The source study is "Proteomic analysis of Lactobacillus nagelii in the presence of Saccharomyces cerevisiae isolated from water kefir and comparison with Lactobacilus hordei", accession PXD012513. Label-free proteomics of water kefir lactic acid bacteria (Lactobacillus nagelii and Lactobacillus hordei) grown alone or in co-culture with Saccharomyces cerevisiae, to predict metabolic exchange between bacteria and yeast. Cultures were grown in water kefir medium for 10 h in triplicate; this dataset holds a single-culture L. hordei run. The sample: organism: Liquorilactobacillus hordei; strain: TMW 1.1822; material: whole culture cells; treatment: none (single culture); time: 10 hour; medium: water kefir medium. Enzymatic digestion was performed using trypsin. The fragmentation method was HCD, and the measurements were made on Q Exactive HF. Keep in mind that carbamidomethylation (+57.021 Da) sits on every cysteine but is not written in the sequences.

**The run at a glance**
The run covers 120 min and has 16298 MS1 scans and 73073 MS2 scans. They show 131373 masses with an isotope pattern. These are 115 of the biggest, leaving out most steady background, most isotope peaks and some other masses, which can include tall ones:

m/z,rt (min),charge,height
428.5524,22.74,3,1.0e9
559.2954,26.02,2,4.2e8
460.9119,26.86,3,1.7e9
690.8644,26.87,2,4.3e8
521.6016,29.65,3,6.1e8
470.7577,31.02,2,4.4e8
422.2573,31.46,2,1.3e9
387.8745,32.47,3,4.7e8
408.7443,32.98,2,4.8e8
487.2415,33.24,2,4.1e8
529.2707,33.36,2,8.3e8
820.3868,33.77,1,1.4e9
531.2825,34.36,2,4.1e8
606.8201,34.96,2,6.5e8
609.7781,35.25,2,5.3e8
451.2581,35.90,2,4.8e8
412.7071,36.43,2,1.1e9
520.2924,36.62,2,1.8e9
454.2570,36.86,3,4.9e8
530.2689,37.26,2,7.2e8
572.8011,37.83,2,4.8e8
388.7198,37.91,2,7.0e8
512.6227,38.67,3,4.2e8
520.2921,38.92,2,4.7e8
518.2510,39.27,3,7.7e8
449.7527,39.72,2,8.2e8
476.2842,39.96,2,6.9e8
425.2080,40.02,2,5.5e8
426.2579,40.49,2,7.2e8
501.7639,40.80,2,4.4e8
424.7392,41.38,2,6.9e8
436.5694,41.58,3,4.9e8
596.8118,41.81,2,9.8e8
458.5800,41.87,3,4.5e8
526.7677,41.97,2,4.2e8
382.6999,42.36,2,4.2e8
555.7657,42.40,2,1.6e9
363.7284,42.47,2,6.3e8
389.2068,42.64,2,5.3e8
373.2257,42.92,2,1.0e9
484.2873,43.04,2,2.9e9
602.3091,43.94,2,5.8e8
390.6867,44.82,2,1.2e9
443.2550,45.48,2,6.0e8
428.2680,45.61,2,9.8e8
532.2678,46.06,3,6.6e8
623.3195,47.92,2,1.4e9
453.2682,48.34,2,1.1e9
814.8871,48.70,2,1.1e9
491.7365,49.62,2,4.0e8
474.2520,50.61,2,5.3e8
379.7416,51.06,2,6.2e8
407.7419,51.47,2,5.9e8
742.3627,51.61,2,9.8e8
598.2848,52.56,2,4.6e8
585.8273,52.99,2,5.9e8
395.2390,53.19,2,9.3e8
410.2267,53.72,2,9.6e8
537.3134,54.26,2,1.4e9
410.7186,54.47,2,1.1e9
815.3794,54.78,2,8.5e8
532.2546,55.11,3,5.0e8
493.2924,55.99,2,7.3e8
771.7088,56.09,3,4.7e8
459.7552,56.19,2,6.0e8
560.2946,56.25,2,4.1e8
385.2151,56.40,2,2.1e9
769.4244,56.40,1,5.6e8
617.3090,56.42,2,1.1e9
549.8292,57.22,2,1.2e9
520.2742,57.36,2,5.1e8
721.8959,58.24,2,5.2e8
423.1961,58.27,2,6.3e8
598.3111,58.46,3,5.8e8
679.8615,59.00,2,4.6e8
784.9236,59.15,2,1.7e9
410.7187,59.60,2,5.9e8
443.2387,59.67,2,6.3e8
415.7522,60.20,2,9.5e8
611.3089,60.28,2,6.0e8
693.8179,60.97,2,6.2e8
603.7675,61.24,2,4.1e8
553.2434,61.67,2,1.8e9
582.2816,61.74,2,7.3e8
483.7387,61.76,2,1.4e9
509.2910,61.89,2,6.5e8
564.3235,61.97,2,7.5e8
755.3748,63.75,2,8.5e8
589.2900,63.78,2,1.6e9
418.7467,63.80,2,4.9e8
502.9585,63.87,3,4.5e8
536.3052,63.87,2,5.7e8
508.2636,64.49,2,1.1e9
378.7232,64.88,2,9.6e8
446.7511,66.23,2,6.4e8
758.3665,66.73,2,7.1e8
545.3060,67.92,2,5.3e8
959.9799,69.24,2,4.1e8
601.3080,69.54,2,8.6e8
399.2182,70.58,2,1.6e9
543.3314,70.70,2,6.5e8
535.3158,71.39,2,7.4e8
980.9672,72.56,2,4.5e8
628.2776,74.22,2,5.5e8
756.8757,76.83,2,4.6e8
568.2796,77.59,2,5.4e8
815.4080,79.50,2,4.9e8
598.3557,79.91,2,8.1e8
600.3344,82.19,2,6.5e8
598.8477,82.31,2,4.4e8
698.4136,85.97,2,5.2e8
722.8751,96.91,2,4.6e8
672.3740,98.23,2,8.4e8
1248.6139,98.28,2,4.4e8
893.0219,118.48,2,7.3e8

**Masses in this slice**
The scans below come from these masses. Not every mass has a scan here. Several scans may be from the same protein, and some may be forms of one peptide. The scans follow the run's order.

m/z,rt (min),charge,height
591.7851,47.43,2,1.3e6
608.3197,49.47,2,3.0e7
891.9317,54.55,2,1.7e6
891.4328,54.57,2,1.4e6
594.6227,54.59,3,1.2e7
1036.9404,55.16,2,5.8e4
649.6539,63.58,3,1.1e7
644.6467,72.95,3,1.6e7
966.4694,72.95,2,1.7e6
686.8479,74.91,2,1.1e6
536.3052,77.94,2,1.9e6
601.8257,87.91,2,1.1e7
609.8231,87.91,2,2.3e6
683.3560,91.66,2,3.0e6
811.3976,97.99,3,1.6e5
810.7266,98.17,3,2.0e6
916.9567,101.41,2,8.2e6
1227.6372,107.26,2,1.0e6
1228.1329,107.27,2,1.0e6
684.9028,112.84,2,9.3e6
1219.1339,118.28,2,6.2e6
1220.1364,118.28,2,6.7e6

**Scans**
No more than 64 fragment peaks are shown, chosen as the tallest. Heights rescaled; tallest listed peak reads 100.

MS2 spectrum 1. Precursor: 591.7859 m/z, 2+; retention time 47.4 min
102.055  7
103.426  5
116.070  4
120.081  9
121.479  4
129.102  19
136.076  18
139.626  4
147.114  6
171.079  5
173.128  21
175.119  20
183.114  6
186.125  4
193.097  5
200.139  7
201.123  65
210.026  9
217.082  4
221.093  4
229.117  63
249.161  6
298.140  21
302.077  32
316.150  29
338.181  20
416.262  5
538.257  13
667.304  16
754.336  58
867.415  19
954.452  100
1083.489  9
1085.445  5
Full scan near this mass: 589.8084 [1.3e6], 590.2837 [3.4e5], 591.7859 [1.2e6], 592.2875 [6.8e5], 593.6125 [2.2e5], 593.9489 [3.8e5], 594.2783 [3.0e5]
Fragment assignments: y8 at 954.452; a2 at 201.123; b2 at 229.117; y6 at 754.336; b3 at 316.150; b3-H2O at 298.140; y2 at 338.181; y1 at 175.119; y7 at 867.415; immonium Y at 136.076; y5 at 667.304; y4 at 538.257; y9 at 1083.489; immonium E at 102.055; ES internal at 217.082
ID: VESLSEAEYR (prob. 99%)

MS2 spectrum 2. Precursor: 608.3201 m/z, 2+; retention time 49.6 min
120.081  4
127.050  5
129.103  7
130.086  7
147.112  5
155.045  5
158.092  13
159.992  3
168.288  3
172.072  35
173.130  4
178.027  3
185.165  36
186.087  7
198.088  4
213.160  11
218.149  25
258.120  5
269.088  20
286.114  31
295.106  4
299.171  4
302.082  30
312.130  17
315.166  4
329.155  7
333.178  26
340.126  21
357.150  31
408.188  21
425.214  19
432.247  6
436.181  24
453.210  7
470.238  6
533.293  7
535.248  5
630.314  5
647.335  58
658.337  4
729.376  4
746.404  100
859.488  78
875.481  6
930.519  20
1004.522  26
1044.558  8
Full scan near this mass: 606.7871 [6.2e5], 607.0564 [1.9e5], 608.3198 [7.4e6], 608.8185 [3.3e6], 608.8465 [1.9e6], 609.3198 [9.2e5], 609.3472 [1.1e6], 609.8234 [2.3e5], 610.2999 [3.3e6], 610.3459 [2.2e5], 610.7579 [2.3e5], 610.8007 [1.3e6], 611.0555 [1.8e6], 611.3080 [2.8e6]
Fragment assignments: y7 at 746.404; y8 at 859.488; y6 at 647.335; LV-CO internal at 185.165; b2 at 172.072; b4 at 357.150; b3 at 286.114; y3 at 333.178; y2 at 218.149; b4-NH3 at 340.126; y9 at 930.519; b3-NH3 at 269.088; NA-CO internal at 158.092; LV internal at 213.160; y10 at 1044.558; y1-NH3 at 130.086; y1-H2O at 129.103; NA internal at 186.087; b5-NH3 at 453.210; a4 at 329.155; y5 at 533.293; b5 at 470.238; y4 at 432.247; b2-NH3 at 155.045; y1 at 147.112; a3 at 258.120; y6-NH3 at 630.314; NAL internal at 299.171; y7-NH3 at 729.376; y3-H2O at 315.166
ID: GNNALVNTVDAK (prob. 99%)

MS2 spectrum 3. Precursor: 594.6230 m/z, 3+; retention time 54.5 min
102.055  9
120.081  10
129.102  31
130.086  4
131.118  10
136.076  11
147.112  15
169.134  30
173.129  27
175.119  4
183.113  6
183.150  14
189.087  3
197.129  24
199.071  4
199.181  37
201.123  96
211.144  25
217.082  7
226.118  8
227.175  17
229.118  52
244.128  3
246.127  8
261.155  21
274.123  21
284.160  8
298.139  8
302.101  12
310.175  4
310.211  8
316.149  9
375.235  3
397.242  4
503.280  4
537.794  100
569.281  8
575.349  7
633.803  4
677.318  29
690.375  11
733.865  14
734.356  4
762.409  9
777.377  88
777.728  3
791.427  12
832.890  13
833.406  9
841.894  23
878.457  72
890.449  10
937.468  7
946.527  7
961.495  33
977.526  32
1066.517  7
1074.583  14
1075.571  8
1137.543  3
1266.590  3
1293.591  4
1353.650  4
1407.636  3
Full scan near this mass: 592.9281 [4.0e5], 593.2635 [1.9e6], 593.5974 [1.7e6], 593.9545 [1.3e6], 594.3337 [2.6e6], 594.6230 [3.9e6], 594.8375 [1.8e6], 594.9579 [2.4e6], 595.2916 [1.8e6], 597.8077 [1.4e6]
Relative to scan 1, the neutral mass is about 599.29 Da heavier. Recurring here: that scan's b2 and b3. Shifted by that mass: scan 1's y2 to 937.468 (y7 here), y4 to 1137.543 (y9 here), y5 to 1266.590 (y10 here), y6 to 1353.650 (y11 here).
Fragment assignments: a2 at 201.123; y13 2+ at 777.377; b2 at 229.118; y1-H2O at 129.102; y11 2+ at 677.318; y14 2+ at 841.894; y2 at 261.155; y1 at 147.112; y12 2+ at 733.865; y14-H2O 2+ at 832.890; immonium Y at 136.076; immonium E at 102.055; b3 at 316.149; b3-H2O at 298.139; y9 2+ at 569.281; y8 at 1066.517; y7 at 937.468; y11 at 1353.650; y10 2+ at 633.803; y4 at 503.280; y1-NH3 at 130.086; y9 at 1137.543; y2-NH3 at 244.128; y10 at 1266.590
ID: VESLSEAEYRDELNK (prob. 99%)

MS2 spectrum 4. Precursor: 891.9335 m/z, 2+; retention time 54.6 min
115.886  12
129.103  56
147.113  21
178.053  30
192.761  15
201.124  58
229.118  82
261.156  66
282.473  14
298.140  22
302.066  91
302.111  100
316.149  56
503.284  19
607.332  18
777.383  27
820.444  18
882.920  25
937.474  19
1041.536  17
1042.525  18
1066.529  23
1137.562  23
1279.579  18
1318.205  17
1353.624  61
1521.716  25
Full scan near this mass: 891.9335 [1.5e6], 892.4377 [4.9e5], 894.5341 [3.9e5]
Fragment assignments: b2 at 229.118; y2 at 261.156; y11 at 1353.624; a2 at 201.124; y1-H2O at 129.103; b3 at 316.149; y13 2+ at 777.383; b13 at 1521.716; prec-NH3 2+ at 882.920; y9 at 1137.562; y8 at 1066.529; b3-H2O at 298.140; y1 at 147.113; y7 at 937.474; y4 at 503.284; b11 at 1279.579
ID: VESLSEAEYRDELNK isolated at M+1 (prob. 99%)

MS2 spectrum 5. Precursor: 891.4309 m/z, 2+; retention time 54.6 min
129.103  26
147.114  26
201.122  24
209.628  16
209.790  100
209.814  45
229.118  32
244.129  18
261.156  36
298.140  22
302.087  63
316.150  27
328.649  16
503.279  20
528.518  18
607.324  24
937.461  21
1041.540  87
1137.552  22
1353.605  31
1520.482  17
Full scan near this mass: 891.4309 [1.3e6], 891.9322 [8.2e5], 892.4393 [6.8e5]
The same neutral mass as scan 3, in a different charge state and at about the same time. The peaks in common include scan 3's b2, b3, y1, y2, y4, y7 and y9.
Fragment assignments: y2 at 261.156; b2 at 229.118; y11 at 1353.605; b3 at 316.150; y1 at 147.114; y1-H2O at 129.103; a2 at 201.122; b3-H2O at 298.140; y9 at 1137.552; y7 at 937.461; y4 at 503.279; y2-NH3 at 244.129
ID: VESLSEAEYRDELNK (prob. 99%)

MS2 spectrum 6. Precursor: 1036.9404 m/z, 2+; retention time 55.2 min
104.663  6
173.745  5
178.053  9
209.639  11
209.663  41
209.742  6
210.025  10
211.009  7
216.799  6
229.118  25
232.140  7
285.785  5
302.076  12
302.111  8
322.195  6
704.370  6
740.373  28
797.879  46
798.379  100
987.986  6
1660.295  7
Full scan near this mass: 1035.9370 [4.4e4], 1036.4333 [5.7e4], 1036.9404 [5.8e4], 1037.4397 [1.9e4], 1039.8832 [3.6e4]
Fragment assignments: none
ID: no peptide assigned

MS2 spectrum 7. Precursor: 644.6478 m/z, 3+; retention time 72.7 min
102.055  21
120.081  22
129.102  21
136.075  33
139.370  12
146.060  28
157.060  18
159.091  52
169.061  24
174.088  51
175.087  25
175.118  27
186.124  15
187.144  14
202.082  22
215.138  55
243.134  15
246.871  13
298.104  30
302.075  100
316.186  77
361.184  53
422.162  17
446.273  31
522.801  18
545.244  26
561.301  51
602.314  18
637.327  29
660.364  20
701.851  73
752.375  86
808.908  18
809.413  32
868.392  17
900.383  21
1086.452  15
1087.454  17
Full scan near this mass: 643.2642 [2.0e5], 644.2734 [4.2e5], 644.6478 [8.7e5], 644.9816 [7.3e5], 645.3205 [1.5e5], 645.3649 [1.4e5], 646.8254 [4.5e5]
Fragment assignments: y13 2+ at 752.375; y12 2+ at 701.851; y5 at 561.301; y14 2+ M+1 at 809.413; y4 at 446.273; b3-H2O at 298.104; y11 2+ at 637.327; y1 at 175.118; b2-H2O at 169.061; a1 at 102.055; y6 at 660.364; y14 2+ at 808.908; y9 2+ at 522.801
ID: EGELTENDRDLVDTLGR (prob. 99%)

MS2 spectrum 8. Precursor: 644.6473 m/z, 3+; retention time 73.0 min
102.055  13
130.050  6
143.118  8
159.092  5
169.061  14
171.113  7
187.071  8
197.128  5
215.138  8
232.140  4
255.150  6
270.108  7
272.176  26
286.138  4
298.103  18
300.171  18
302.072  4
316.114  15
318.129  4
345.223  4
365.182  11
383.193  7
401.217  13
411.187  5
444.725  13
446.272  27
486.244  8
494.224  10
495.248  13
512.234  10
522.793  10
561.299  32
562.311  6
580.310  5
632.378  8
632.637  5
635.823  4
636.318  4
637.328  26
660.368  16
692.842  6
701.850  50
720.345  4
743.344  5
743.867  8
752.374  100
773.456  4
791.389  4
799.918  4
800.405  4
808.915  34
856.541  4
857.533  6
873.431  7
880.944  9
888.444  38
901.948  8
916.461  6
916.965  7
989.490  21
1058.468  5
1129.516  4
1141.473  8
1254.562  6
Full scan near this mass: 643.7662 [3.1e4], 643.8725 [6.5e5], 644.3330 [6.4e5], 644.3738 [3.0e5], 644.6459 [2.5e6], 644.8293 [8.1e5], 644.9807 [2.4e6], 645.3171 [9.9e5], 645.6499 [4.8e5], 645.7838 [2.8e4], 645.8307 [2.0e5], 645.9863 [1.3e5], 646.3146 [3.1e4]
Same precursor as scan 7 and at about the same time. Recurring here: that scan's y4, y5, y6, y9 2+, y11 2+, y12 2+, y13 2+ and y14 2+.
Fragment assignments: y13 2+ at 752.374; y12 2+ at 701.850; y14 2+ at 808.915; y5 at 561.299; y4 at 446.272; y11 2+ at 637.328; b3-H2O at 298.103; y6 at 660.368; b3 at 316.114; b2-H2O at 169.061; a1 at 102.055; b5-H2O at 512.234; y9 2+ at 522.793; LT internal at 215.138; LG-CO internal at 143.118; b10-H2O at 1141.473; b2 at 187.071; y13-NH3 2+ at 743.867; y16 2+ at 901.948; LG internal at 171.113; y15 2+ at 873.431; y12-H2O 2+ at 692.842; b11-H2O at 1254.562; LT-H2O internal at 197.128; y10 2+ at 580.310; b4-H2O at 411.187; y3 at 345.223; y2 at 232.140; y7 at 773.456; y14-H2O 2+ at 799.918; y14-NH3 2+ at 800.405
ID: EGELTENDRDLVDTLGR (prob. 99%)

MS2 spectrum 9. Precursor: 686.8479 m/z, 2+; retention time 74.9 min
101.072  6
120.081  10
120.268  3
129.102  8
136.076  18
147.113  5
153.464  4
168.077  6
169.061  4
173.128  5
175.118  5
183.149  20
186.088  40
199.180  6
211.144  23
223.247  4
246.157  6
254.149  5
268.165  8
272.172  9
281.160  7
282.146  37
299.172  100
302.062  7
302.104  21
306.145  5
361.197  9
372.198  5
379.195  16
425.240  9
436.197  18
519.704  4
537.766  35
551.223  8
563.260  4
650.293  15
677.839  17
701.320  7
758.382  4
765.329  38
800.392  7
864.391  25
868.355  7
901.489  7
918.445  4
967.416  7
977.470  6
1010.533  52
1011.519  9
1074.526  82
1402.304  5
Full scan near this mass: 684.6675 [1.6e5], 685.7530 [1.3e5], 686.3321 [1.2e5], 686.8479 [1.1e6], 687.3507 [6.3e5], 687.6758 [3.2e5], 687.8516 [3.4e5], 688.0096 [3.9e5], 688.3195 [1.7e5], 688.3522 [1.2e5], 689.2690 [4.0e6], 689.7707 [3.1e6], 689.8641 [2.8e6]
Fragment assignments: b3 at 299.172; y10 at 1074.526; y10-CH4SO at 1010.533; b2 at 186.088; b3-NH3 at 282.146; y10 2+ at 537.766; y8 at 864.391; LP internal at 211.144; LP-CO internal at 183.149; y4 at 436.197; prec-H2O 2+ at 677.839; b4-NH3 at 379.195; y6 at 650.293; PLVD internal at 425.240; y5 at 551.223; GLP internal at 268.165; y7-CH4SO at 701.320; b3-H2O at 281.160; y8-CH4SO at 800.392; b2-H2O at 168.077; y9 at 977.470; a1 at 101.072; y4-CH4SO at 372.198; y1 at 175.118; b2-NH3 at 169.061
ID: QGLPLVDVDGM[Oxidation]GR (prob. 99%)

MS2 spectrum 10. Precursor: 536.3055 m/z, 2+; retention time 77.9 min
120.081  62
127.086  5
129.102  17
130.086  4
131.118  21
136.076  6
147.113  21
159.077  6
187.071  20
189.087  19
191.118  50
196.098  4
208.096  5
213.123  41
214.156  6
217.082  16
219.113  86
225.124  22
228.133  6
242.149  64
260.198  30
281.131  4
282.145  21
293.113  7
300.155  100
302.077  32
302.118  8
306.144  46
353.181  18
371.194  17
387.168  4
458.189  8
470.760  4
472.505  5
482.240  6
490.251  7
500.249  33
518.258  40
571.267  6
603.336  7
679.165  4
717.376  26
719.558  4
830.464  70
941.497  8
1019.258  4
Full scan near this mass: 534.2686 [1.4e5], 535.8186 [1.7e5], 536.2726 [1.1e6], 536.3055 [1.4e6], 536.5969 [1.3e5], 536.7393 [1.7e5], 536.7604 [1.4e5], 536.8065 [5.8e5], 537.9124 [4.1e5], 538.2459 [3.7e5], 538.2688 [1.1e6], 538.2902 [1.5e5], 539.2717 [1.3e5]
Fragment assignments: y7 at 830.464; b2 at 242.149; y2 at 260.198; y6 at 717.376; b2-NH3 at 225.124; y1 at 147.113; y1-H2O at 129.102; y8-NH3 at 941.497; NIDD internal at 458.189; y4 at 490.251; y5 at 603.336; a2 at 214.156; y8-H2O 2+ at 470.760; y1-NH3 at 130.086
ID: IQINIDDIK (prob. 99%)

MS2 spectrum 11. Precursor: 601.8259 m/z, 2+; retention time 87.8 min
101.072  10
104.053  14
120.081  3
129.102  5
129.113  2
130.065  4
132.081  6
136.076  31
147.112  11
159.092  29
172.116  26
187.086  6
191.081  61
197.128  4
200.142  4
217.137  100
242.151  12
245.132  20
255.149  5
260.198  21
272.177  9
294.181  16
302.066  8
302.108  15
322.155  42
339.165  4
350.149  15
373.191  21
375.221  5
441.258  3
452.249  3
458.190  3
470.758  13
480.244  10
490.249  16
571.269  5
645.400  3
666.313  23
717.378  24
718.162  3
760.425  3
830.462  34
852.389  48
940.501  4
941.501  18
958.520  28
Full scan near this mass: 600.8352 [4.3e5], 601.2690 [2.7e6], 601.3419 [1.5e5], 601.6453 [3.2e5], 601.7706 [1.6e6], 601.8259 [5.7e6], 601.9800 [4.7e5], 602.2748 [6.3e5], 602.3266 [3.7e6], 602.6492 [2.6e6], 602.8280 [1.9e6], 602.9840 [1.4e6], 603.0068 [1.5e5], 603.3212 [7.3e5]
Compared with scan 10, this peptide measures about 131.04 Da heavier. Recurring here: that scan's y1, y2, y4, y6 and y7. Moved by the same mass: scan 10's b2 to 373.191 (b3 here).
Fragment assignments: a2 at 217.137; y7 at 830.462; y8 at 958.520; y6 at 717.378; b3 at 373.191; y2 at 260.198; b2 at 245.132; y8-NH3 at 941.501; y4 at 490.249; immonium M at 104.053; y8-H2O 2+ at 470.758; IQ internal at 242.151; y1 at 147.112; immonium Q at 101.072; y1-H2O at 129.102; y3 at 375.221; y8-H2O at 940.501; NIDD internal at 458.190
ID: MIQINIDDIK (prob. 99%)

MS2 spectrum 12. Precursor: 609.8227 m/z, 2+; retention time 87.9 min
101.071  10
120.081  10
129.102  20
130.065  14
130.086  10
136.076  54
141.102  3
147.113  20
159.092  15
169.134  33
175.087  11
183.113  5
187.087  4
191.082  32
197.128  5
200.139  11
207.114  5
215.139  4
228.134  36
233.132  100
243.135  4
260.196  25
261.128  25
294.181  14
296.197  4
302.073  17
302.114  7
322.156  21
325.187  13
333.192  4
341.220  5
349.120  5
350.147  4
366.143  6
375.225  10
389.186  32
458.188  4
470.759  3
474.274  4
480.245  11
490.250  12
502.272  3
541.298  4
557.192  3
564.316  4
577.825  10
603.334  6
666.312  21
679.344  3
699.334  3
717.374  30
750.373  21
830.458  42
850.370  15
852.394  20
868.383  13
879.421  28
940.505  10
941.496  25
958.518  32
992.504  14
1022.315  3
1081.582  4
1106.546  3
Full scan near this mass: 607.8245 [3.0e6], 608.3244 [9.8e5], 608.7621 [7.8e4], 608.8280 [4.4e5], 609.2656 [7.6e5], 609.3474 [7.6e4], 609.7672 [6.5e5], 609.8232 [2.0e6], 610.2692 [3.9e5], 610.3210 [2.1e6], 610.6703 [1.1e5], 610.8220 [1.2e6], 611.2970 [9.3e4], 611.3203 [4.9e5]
Against scan 11, this peptide measures about 15.99 Da heavier. Shared peaks include that scan's y1, y2, y3, y4, y6, y7 and y8. Moved by the same mass: that scan's b2 to 261.128, b3 to 389.186.
Fragment assignments: a2 at 233.132; y7 at 830.458; b3 at 389.186; y8 at 958.518; y6 at 717.374; b2 at 261.128; y2 at 260.196; y8-NH3 at 941.496; y1-H2O at 129.102; y1 at 147.113; b3-CH4SO at 325.187; y4 at 490.250; y8-H2O at 940.505; y3 at 375.225; y1-NH3 at 130.086; immonium Q at 101.071; prec-CH4SO 2+ at 577.825; y5 at 603.334; b2-CH4SO at 197.128; NIDD internal at 458.188; a4 at 474.274; b4 at 502.272; y8-H2O 2+ at 470.759
ID: M[Oxidation]IQINIDDIK (prob. 99%)
Likely also present: LNIEADEFLR (2+), giving b2 at 228.134; b3 at 341.220; b5 at 541.298; y4 at 564.316; y5 at 679.344; y6 at 750.373; y7 at 879.421; y8 at 992.504; y9 at 1106.546

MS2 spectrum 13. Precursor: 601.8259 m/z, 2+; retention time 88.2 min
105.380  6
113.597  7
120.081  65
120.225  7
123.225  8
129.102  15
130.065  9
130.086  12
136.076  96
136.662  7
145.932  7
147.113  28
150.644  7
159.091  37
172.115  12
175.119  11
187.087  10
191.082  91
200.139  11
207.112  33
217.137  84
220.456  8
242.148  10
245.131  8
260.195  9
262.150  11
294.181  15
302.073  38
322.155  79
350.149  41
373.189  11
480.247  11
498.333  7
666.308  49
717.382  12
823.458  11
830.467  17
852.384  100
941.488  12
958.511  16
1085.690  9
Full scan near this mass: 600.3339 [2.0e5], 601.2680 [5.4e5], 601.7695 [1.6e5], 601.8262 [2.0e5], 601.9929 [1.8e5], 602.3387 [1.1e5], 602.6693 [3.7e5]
The same precursor as scan 11 and at about the same time. The peaks in common include scan 11's b2, b3, y1, y2, y6, y7 and y8.
Fragment assignments: a2 at 217.137; y1 at 147.113; y7 at 830.467; y8 at 958.511; y1-H2O at 129.102; y6 at 717.382; y8-NH3 at 941.488; y1-NH3 at 130.086; b3 at 373.189; y2 at 260.195; b2 at 245.131
ID: MIQINIDDIK (prob. 99%)

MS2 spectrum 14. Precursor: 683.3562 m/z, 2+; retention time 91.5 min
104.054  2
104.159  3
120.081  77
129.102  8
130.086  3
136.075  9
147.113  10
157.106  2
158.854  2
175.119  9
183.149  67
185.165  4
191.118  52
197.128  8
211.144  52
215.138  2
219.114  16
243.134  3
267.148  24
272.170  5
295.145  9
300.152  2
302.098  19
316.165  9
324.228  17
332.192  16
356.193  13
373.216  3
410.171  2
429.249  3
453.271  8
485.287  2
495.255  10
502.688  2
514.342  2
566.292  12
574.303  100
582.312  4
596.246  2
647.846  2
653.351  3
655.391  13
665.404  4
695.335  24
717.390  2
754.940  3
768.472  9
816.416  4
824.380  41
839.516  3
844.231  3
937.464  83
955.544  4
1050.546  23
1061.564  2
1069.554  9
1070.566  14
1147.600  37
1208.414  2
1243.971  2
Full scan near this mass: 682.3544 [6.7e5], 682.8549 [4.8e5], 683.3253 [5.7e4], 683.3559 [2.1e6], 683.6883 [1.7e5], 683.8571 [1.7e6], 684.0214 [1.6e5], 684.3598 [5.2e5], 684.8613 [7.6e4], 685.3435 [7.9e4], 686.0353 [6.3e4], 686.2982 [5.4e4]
Fragment assignments: y10 2+ at 574.303; y8 at 937.464; immonium F at 120.081; PL-CO internal at 183.149; PL internal at 211.144; a2 at 191.118; y7 at 824.380; y10 at 1147.600; y6 at 695.335; y9 at 1050.546; PLL internal at 324.228; b2 at 219.114; y3 at 332.192; y5 at 566.292; y4 at 495.255; y1 at 147.113; immonium Y at 136.075; b3 at 316.165; y1-H2O at 129.102; PLLE internal at 453.271; PLLEE internal at 582.312; PLLEEA internal at 653.351; y1-NH3 at 130.086; b4 at 429.249; LE internal at 243.134; y11 2+ at 647.846; LE-CO internal at 215.138
ID: AFPLLEEAYGQK (prob. 99%)

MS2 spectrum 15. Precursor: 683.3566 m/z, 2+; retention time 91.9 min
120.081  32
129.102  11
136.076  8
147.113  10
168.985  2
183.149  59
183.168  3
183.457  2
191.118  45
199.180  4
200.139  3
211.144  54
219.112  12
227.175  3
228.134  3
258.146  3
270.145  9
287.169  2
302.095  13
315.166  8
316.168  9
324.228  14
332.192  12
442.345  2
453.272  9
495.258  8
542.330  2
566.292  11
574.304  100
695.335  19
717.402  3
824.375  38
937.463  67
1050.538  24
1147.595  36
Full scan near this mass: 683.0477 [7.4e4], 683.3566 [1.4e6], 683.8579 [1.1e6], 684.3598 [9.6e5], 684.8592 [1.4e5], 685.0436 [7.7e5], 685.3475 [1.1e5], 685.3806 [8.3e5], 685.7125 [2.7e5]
Same precursor as scan 14 and at about the same time. The peaks in common include scan 14's y4, y5, y6, y7, y8, y9, y10 and y10 2+.
Fragment assignments: y10 2+ at 574.304; y8 at 937.463; PL-CO internal at 183.149; PL internal at 211.144; a2 at 191.118; y7 at 824.375; y10 at 1147.595; immonium F at 120.081; y9 at 1050.538; y6 at 695.335; PLL internal at 324.228; y3 at 332.192; b2 at 219.112; y5 at 566.292; y1-H2O at 129.102; y1 at 147.113; PLLE internal at 453.272; b3 at 316.168; y4 at 495.258; y3-NH3 at 315.166; immonium Y at 136.076; LL-CO internal at 199.180; y2-NH3 at 258.146; LL internal at 227.175; b5 at 542.330
ID: AFPLLEEAYGQK (prob. 99%)

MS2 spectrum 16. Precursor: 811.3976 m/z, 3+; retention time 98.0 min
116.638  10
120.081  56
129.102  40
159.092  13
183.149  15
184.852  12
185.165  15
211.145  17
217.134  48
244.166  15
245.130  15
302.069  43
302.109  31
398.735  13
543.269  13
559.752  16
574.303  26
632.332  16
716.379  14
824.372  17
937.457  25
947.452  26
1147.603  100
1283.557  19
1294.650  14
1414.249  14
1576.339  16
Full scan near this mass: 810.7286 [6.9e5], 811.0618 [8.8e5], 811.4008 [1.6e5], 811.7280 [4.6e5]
Fragment assignments: y10 at 1147.603; immonium F at 120.081; a2 at 217.134; y1-H2O at 129.102; y10 2+ at 574.303; y8 at 937.457; b11 at 1283.557; PL internal at 211.145; y7 at 824.372; b10-H2O 2+ at 559.752; PL-CO internal at 183.149; b2 at 245.130; y11 at 1294.650
ID: FPNGNEYDKAFPLLEEAYGQK isolated at M+2 (prob. 90%)

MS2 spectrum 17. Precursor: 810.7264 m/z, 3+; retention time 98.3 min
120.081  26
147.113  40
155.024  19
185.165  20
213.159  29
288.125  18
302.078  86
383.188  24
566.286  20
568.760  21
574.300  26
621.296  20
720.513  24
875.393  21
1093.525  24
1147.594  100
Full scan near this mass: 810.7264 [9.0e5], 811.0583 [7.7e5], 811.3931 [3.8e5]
Compared with scan 15, the neutral mass is about 1064.46 Da heavier. Shared peaks include scan 15's y1, y5, y10 and y10 2+.
Fragment assignments: y10 at 1147.594; y1 at 147.113; y10 2+ at 574.300; immonium F at 120.081; y19 2+ at 1093.525; b10 2+ at 568.760; y5 at 566.286
ID: FPNGNEYDKAFPLLEEAYGQK (prob. 90%)

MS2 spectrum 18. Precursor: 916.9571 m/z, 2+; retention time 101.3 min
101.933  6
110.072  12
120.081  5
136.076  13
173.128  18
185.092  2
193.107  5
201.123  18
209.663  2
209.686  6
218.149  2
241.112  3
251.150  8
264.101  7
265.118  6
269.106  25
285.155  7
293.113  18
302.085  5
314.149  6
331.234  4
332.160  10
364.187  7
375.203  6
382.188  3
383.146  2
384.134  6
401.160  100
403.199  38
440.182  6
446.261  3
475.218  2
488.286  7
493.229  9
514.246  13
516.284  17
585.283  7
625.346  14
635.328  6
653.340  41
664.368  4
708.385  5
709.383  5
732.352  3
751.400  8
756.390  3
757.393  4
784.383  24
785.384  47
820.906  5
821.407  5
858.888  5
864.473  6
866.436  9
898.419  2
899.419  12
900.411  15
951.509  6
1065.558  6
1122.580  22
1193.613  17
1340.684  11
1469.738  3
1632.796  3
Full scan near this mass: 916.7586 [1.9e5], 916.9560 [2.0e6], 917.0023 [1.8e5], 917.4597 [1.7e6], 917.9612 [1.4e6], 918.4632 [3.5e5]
Fragment assignments: y11 at 1122.580; a2 at 173.128; b2 at 201.123; y12 at 1193.613; immonium Y at 136.076; y13 at 1340.684; b4 at 493.229; y16 2+ at 866.436; y7 at 751.400; b3 at 364.187; y9 at 951.509; y10 at 1065.558; y8 at 864.473; YEF internal at 440.182; immonium F at 120.081; y3 at 331.234; y6 at 664.368; y14 at 1469.738; y4 at 446.261; y15 at 1632.796; y2 at 218.149; b4-H2O at 475.218
ID: TVYEFAGNSLSFADLAK (prob. 99%)

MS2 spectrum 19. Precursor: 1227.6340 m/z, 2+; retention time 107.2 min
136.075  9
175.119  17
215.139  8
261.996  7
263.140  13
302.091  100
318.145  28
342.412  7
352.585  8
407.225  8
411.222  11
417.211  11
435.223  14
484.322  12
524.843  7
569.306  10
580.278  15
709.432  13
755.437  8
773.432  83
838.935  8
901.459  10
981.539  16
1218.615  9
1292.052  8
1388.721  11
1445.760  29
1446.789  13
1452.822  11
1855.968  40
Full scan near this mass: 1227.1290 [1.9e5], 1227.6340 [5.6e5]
Fragment assignments: y7 at 773.432; y18 at 1855.968; y14 at 1445.760; M[Oxidation]VA internal at 318.145; y1 at 175.119; b5-H2O at 580.278; b4 at 435.223; y7-CH4SO at 709.432; b2 at 263.140; b4-H2O at 417.211; y13 at 1388.721; PIEA internal at 411.222; y11 at 1218.615; immonium Y at 136.075; a4 at 407.225
ID: VYATYPIEAGGINSMIPIM[Oxidation]VAAR isolated at M+1 (prob. 90%)

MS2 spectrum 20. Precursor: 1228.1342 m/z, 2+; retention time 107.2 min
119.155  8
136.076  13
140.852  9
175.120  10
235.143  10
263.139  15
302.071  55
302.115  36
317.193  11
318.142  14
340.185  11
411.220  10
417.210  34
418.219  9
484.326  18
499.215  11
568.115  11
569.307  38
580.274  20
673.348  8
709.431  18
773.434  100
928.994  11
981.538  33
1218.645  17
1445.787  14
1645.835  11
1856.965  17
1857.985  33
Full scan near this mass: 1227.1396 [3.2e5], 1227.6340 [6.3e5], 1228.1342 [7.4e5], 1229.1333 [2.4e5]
Fragment assignments: y7 at 773.434; b4-H2O at 417.210; b5-H2O at 580.274; y7-CH4SO at 709.431; y11 at 1218.645; b2 at 263.139; y14 at 1445.787; immonium Y at 136.076; y3 at 317.193; PIE internal at 340.185; YATY internal at 499.215; y16 at 1645.835; a2 at 235.143; y1 at 175.120
ID: VYATYPIEAGGINSMIPIM[Oxidation]VAAR isolated at M+2 (prob. 90%)

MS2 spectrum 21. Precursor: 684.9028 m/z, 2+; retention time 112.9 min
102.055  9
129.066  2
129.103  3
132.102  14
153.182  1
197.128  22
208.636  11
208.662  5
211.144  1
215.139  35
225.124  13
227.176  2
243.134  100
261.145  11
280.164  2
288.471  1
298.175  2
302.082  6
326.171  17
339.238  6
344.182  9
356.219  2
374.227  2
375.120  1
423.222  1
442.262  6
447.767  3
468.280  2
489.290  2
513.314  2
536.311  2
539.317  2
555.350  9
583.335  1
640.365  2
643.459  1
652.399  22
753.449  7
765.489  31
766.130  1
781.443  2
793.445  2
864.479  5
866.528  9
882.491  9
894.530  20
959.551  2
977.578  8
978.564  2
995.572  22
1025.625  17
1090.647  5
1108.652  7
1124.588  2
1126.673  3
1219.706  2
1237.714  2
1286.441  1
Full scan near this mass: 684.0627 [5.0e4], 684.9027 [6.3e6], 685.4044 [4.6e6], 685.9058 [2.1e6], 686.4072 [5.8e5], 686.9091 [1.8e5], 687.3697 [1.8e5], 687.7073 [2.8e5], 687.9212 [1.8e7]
Fragment assignments: b2 at 243.134; a2 at 215.139; PLKEAL internal at 652.399; b9 at 995.572; b3-H2O at 326.171; y9 at 1025.625; y1 at 132.102; b2-H2O at 225.124; y2 at 261.145; b8 at 882.491; a1 at 102.055; b3 at 344.182; b9-H2O at 977.578; b10 at 1108.652; PLK internal at 339.238; b10-H2O at 1090.647; b8-H2O at 864.479; y10 at 1126.673; y3 at 374.227; y3-H2O at 356.219; y9 2+ at 513.314; PLKE internal at 468.280; b11 at 1237.714; b7-H2O at 793.445; b9-H2O 2+ at 489.290; b11-H2O at 1219.706; PLKEA internal at 539.317; b5-H2O at 536.311; LL internal at 227.176; b4-H2O at 423.222; PL internal at 211.144
ID: ELTPLKEALLEI (prob. 99%)

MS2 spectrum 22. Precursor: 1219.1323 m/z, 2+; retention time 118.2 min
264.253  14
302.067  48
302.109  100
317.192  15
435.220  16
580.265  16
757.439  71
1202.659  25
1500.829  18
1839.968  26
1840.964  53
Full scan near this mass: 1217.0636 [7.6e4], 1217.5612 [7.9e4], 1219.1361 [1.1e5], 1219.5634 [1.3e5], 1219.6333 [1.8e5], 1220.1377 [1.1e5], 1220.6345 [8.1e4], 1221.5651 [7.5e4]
Fragment assignments: y7 at 757.439; y18 M+1 at 1840.964; y18 at 1839.968; y11 at 1202.659; y15 at 1500.829; b4 at 435.220; b5-H2O at 580.265; y3 at 317.192
ID: VYATYPIEAGGINSMIPIMVAAR (prob. 90%)

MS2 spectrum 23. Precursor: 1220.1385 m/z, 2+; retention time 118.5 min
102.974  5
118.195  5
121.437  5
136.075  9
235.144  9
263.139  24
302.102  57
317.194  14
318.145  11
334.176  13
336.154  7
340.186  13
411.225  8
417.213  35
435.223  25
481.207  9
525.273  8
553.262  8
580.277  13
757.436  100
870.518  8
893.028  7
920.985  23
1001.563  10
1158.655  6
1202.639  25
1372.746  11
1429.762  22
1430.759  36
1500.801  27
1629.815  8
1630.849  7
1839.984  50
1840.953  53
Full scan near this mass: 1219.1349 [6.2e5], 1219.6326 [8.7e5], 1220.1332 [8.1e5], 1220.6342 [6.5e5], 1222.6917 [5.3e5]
Fragment assignments: y7 at 757.436; y18 at 1839.984; y14 M+1 at 1430.759; b4-H2O at 417.213; y15 at 1500.801; y11 at 1202.639; b4 at 435.223; b2 at 263.139; y14 at 1429.762; y3 at 317.194; PIE internal at 340.186; b3 at 334.176; b5-H2O at 580.277; YAT-H2O internal at 318.145; y13 at 1372.746; y9 at 1001.563; a2 at 235.144; immonium Y at 136.075; y8 at 870.518; PIEA internal at 411.225; YAT internal at 336.154
ID: VYATYPIEAGGINSMIPIMVAAR isolated at M+2 (prob. 99%)

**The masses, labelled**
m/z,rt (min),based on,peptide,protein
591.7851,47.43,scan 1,VESLSEAEYR,NAD(P)-dependent oxidoreductase (A0A3S6QWX8)
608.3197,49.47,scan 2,GNNALVNTVDAK,DUF917 domain-containing protein (A0A3S6QP33)
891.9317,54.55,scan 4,VESLSEAEYRDELNK isolated at M+1,NAD(P)-dependent oxidoreductase (A0A3S6QWX8)
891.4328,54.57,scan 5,VESLSEAEYRDELNK,NAD(P)-dependent oxidoreductase (A0A3S6QWX8)
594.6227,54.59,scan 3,VESLSEAEYRDELNK,NAD(P)-dependent oxidoreductase (A0A3S6QWX8)
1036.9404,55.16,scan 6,unknown,-
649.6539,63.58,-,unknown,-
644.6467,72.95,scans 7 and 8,EGELTENDRDLVDTLGR,NAD(P)-dependent oxidoreductase (A0A3S6QWX8)
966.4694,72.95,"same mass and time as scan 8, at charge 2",EGELTENDRDLVDTLGR,NAD(P)-dependent oxidoreductase (A0A3S6QWX8)
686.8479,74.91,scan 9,QGLPLVDVDGM[Oxidation]GR,DUF917 domain-containing protein (A0A3S6QP33)
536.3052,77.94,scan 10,IQINIDDIK,DUF917 domain-containing protein (A0A3S6QP33)
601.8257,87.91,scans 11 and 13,MIQINIDDIK,DUF917 domain-containing protein (A0A3S6QP33)
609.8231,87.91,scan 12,M[Oxidation]IQINIDDIK,DUF917 domain-containing protein (A0A3S6QP33)
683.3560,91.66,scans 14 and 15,AFPLLEEAYGQK,DUF917 domain-containing protein (A0A3S6QP33)
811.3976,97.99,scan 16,FPNGNEYDKAFPLLEEAYGQK isolated at M+2,DUF917 domain-containing protein (A0A3S6QP33)
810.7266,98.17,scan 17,FPNGNEYDKAFPLLEEAYGQK,DUF917 domain-containing protein (A0A3S6QP33)
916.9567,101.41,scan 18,TVYEFAGNSLSFADLAK,NAD(P)-dependent oxidoreductase (A0A3S6QWX8)
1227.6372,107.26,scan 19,VYATYPIEAGGINSMIPIM[Oxidation]VAAR isolated at M+1,DUF917 domain-containing protein (A0A3S6QP33)
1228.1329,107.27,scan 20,VYATYPIEAGGINSMIPIM[Oxidation]VAAR isolated at M+2,DUF917 domain-containing protein (A0A3S6QP33)
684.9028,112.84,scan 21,ELTPLKEALLEI,NAD(P)-dependent oxidoreductase (A0A3S6QWX8)
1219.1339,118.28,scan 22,VYATYPIEAGGINSMIPIMVAAR,DUF917 domain-containing protein (A0A3S6QP33)
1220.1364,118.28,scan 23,VYATYPIEAGGINSMIPIMVAAR isolated at M+2,DUF917 domain-containing protein (A0A3S6QP33)

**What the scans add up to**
- Scans 1, 3, 4, 5, 7, 8, 18 and 21: 5 peptides of NAD(P)-dependent oxidoreductase (BSQ49_11065, A0A3S6QWX8, Liquorilactobacillus hordei). These scans cover residues 192-208, 220-234 and 253-281 of its 281 residues.
- Scans 2, 9, 10, 11, 12, 13, 14, 15, 16, 17, 19, 20, 22 and 23: 7 peptides of DUF917 domain-containing protein (BSQ49_05980, A0A3S6QP33, Liquorilactobacillus hordei). These scans cover residues 1-10, 74-130 and 157-168 of its 368 residues.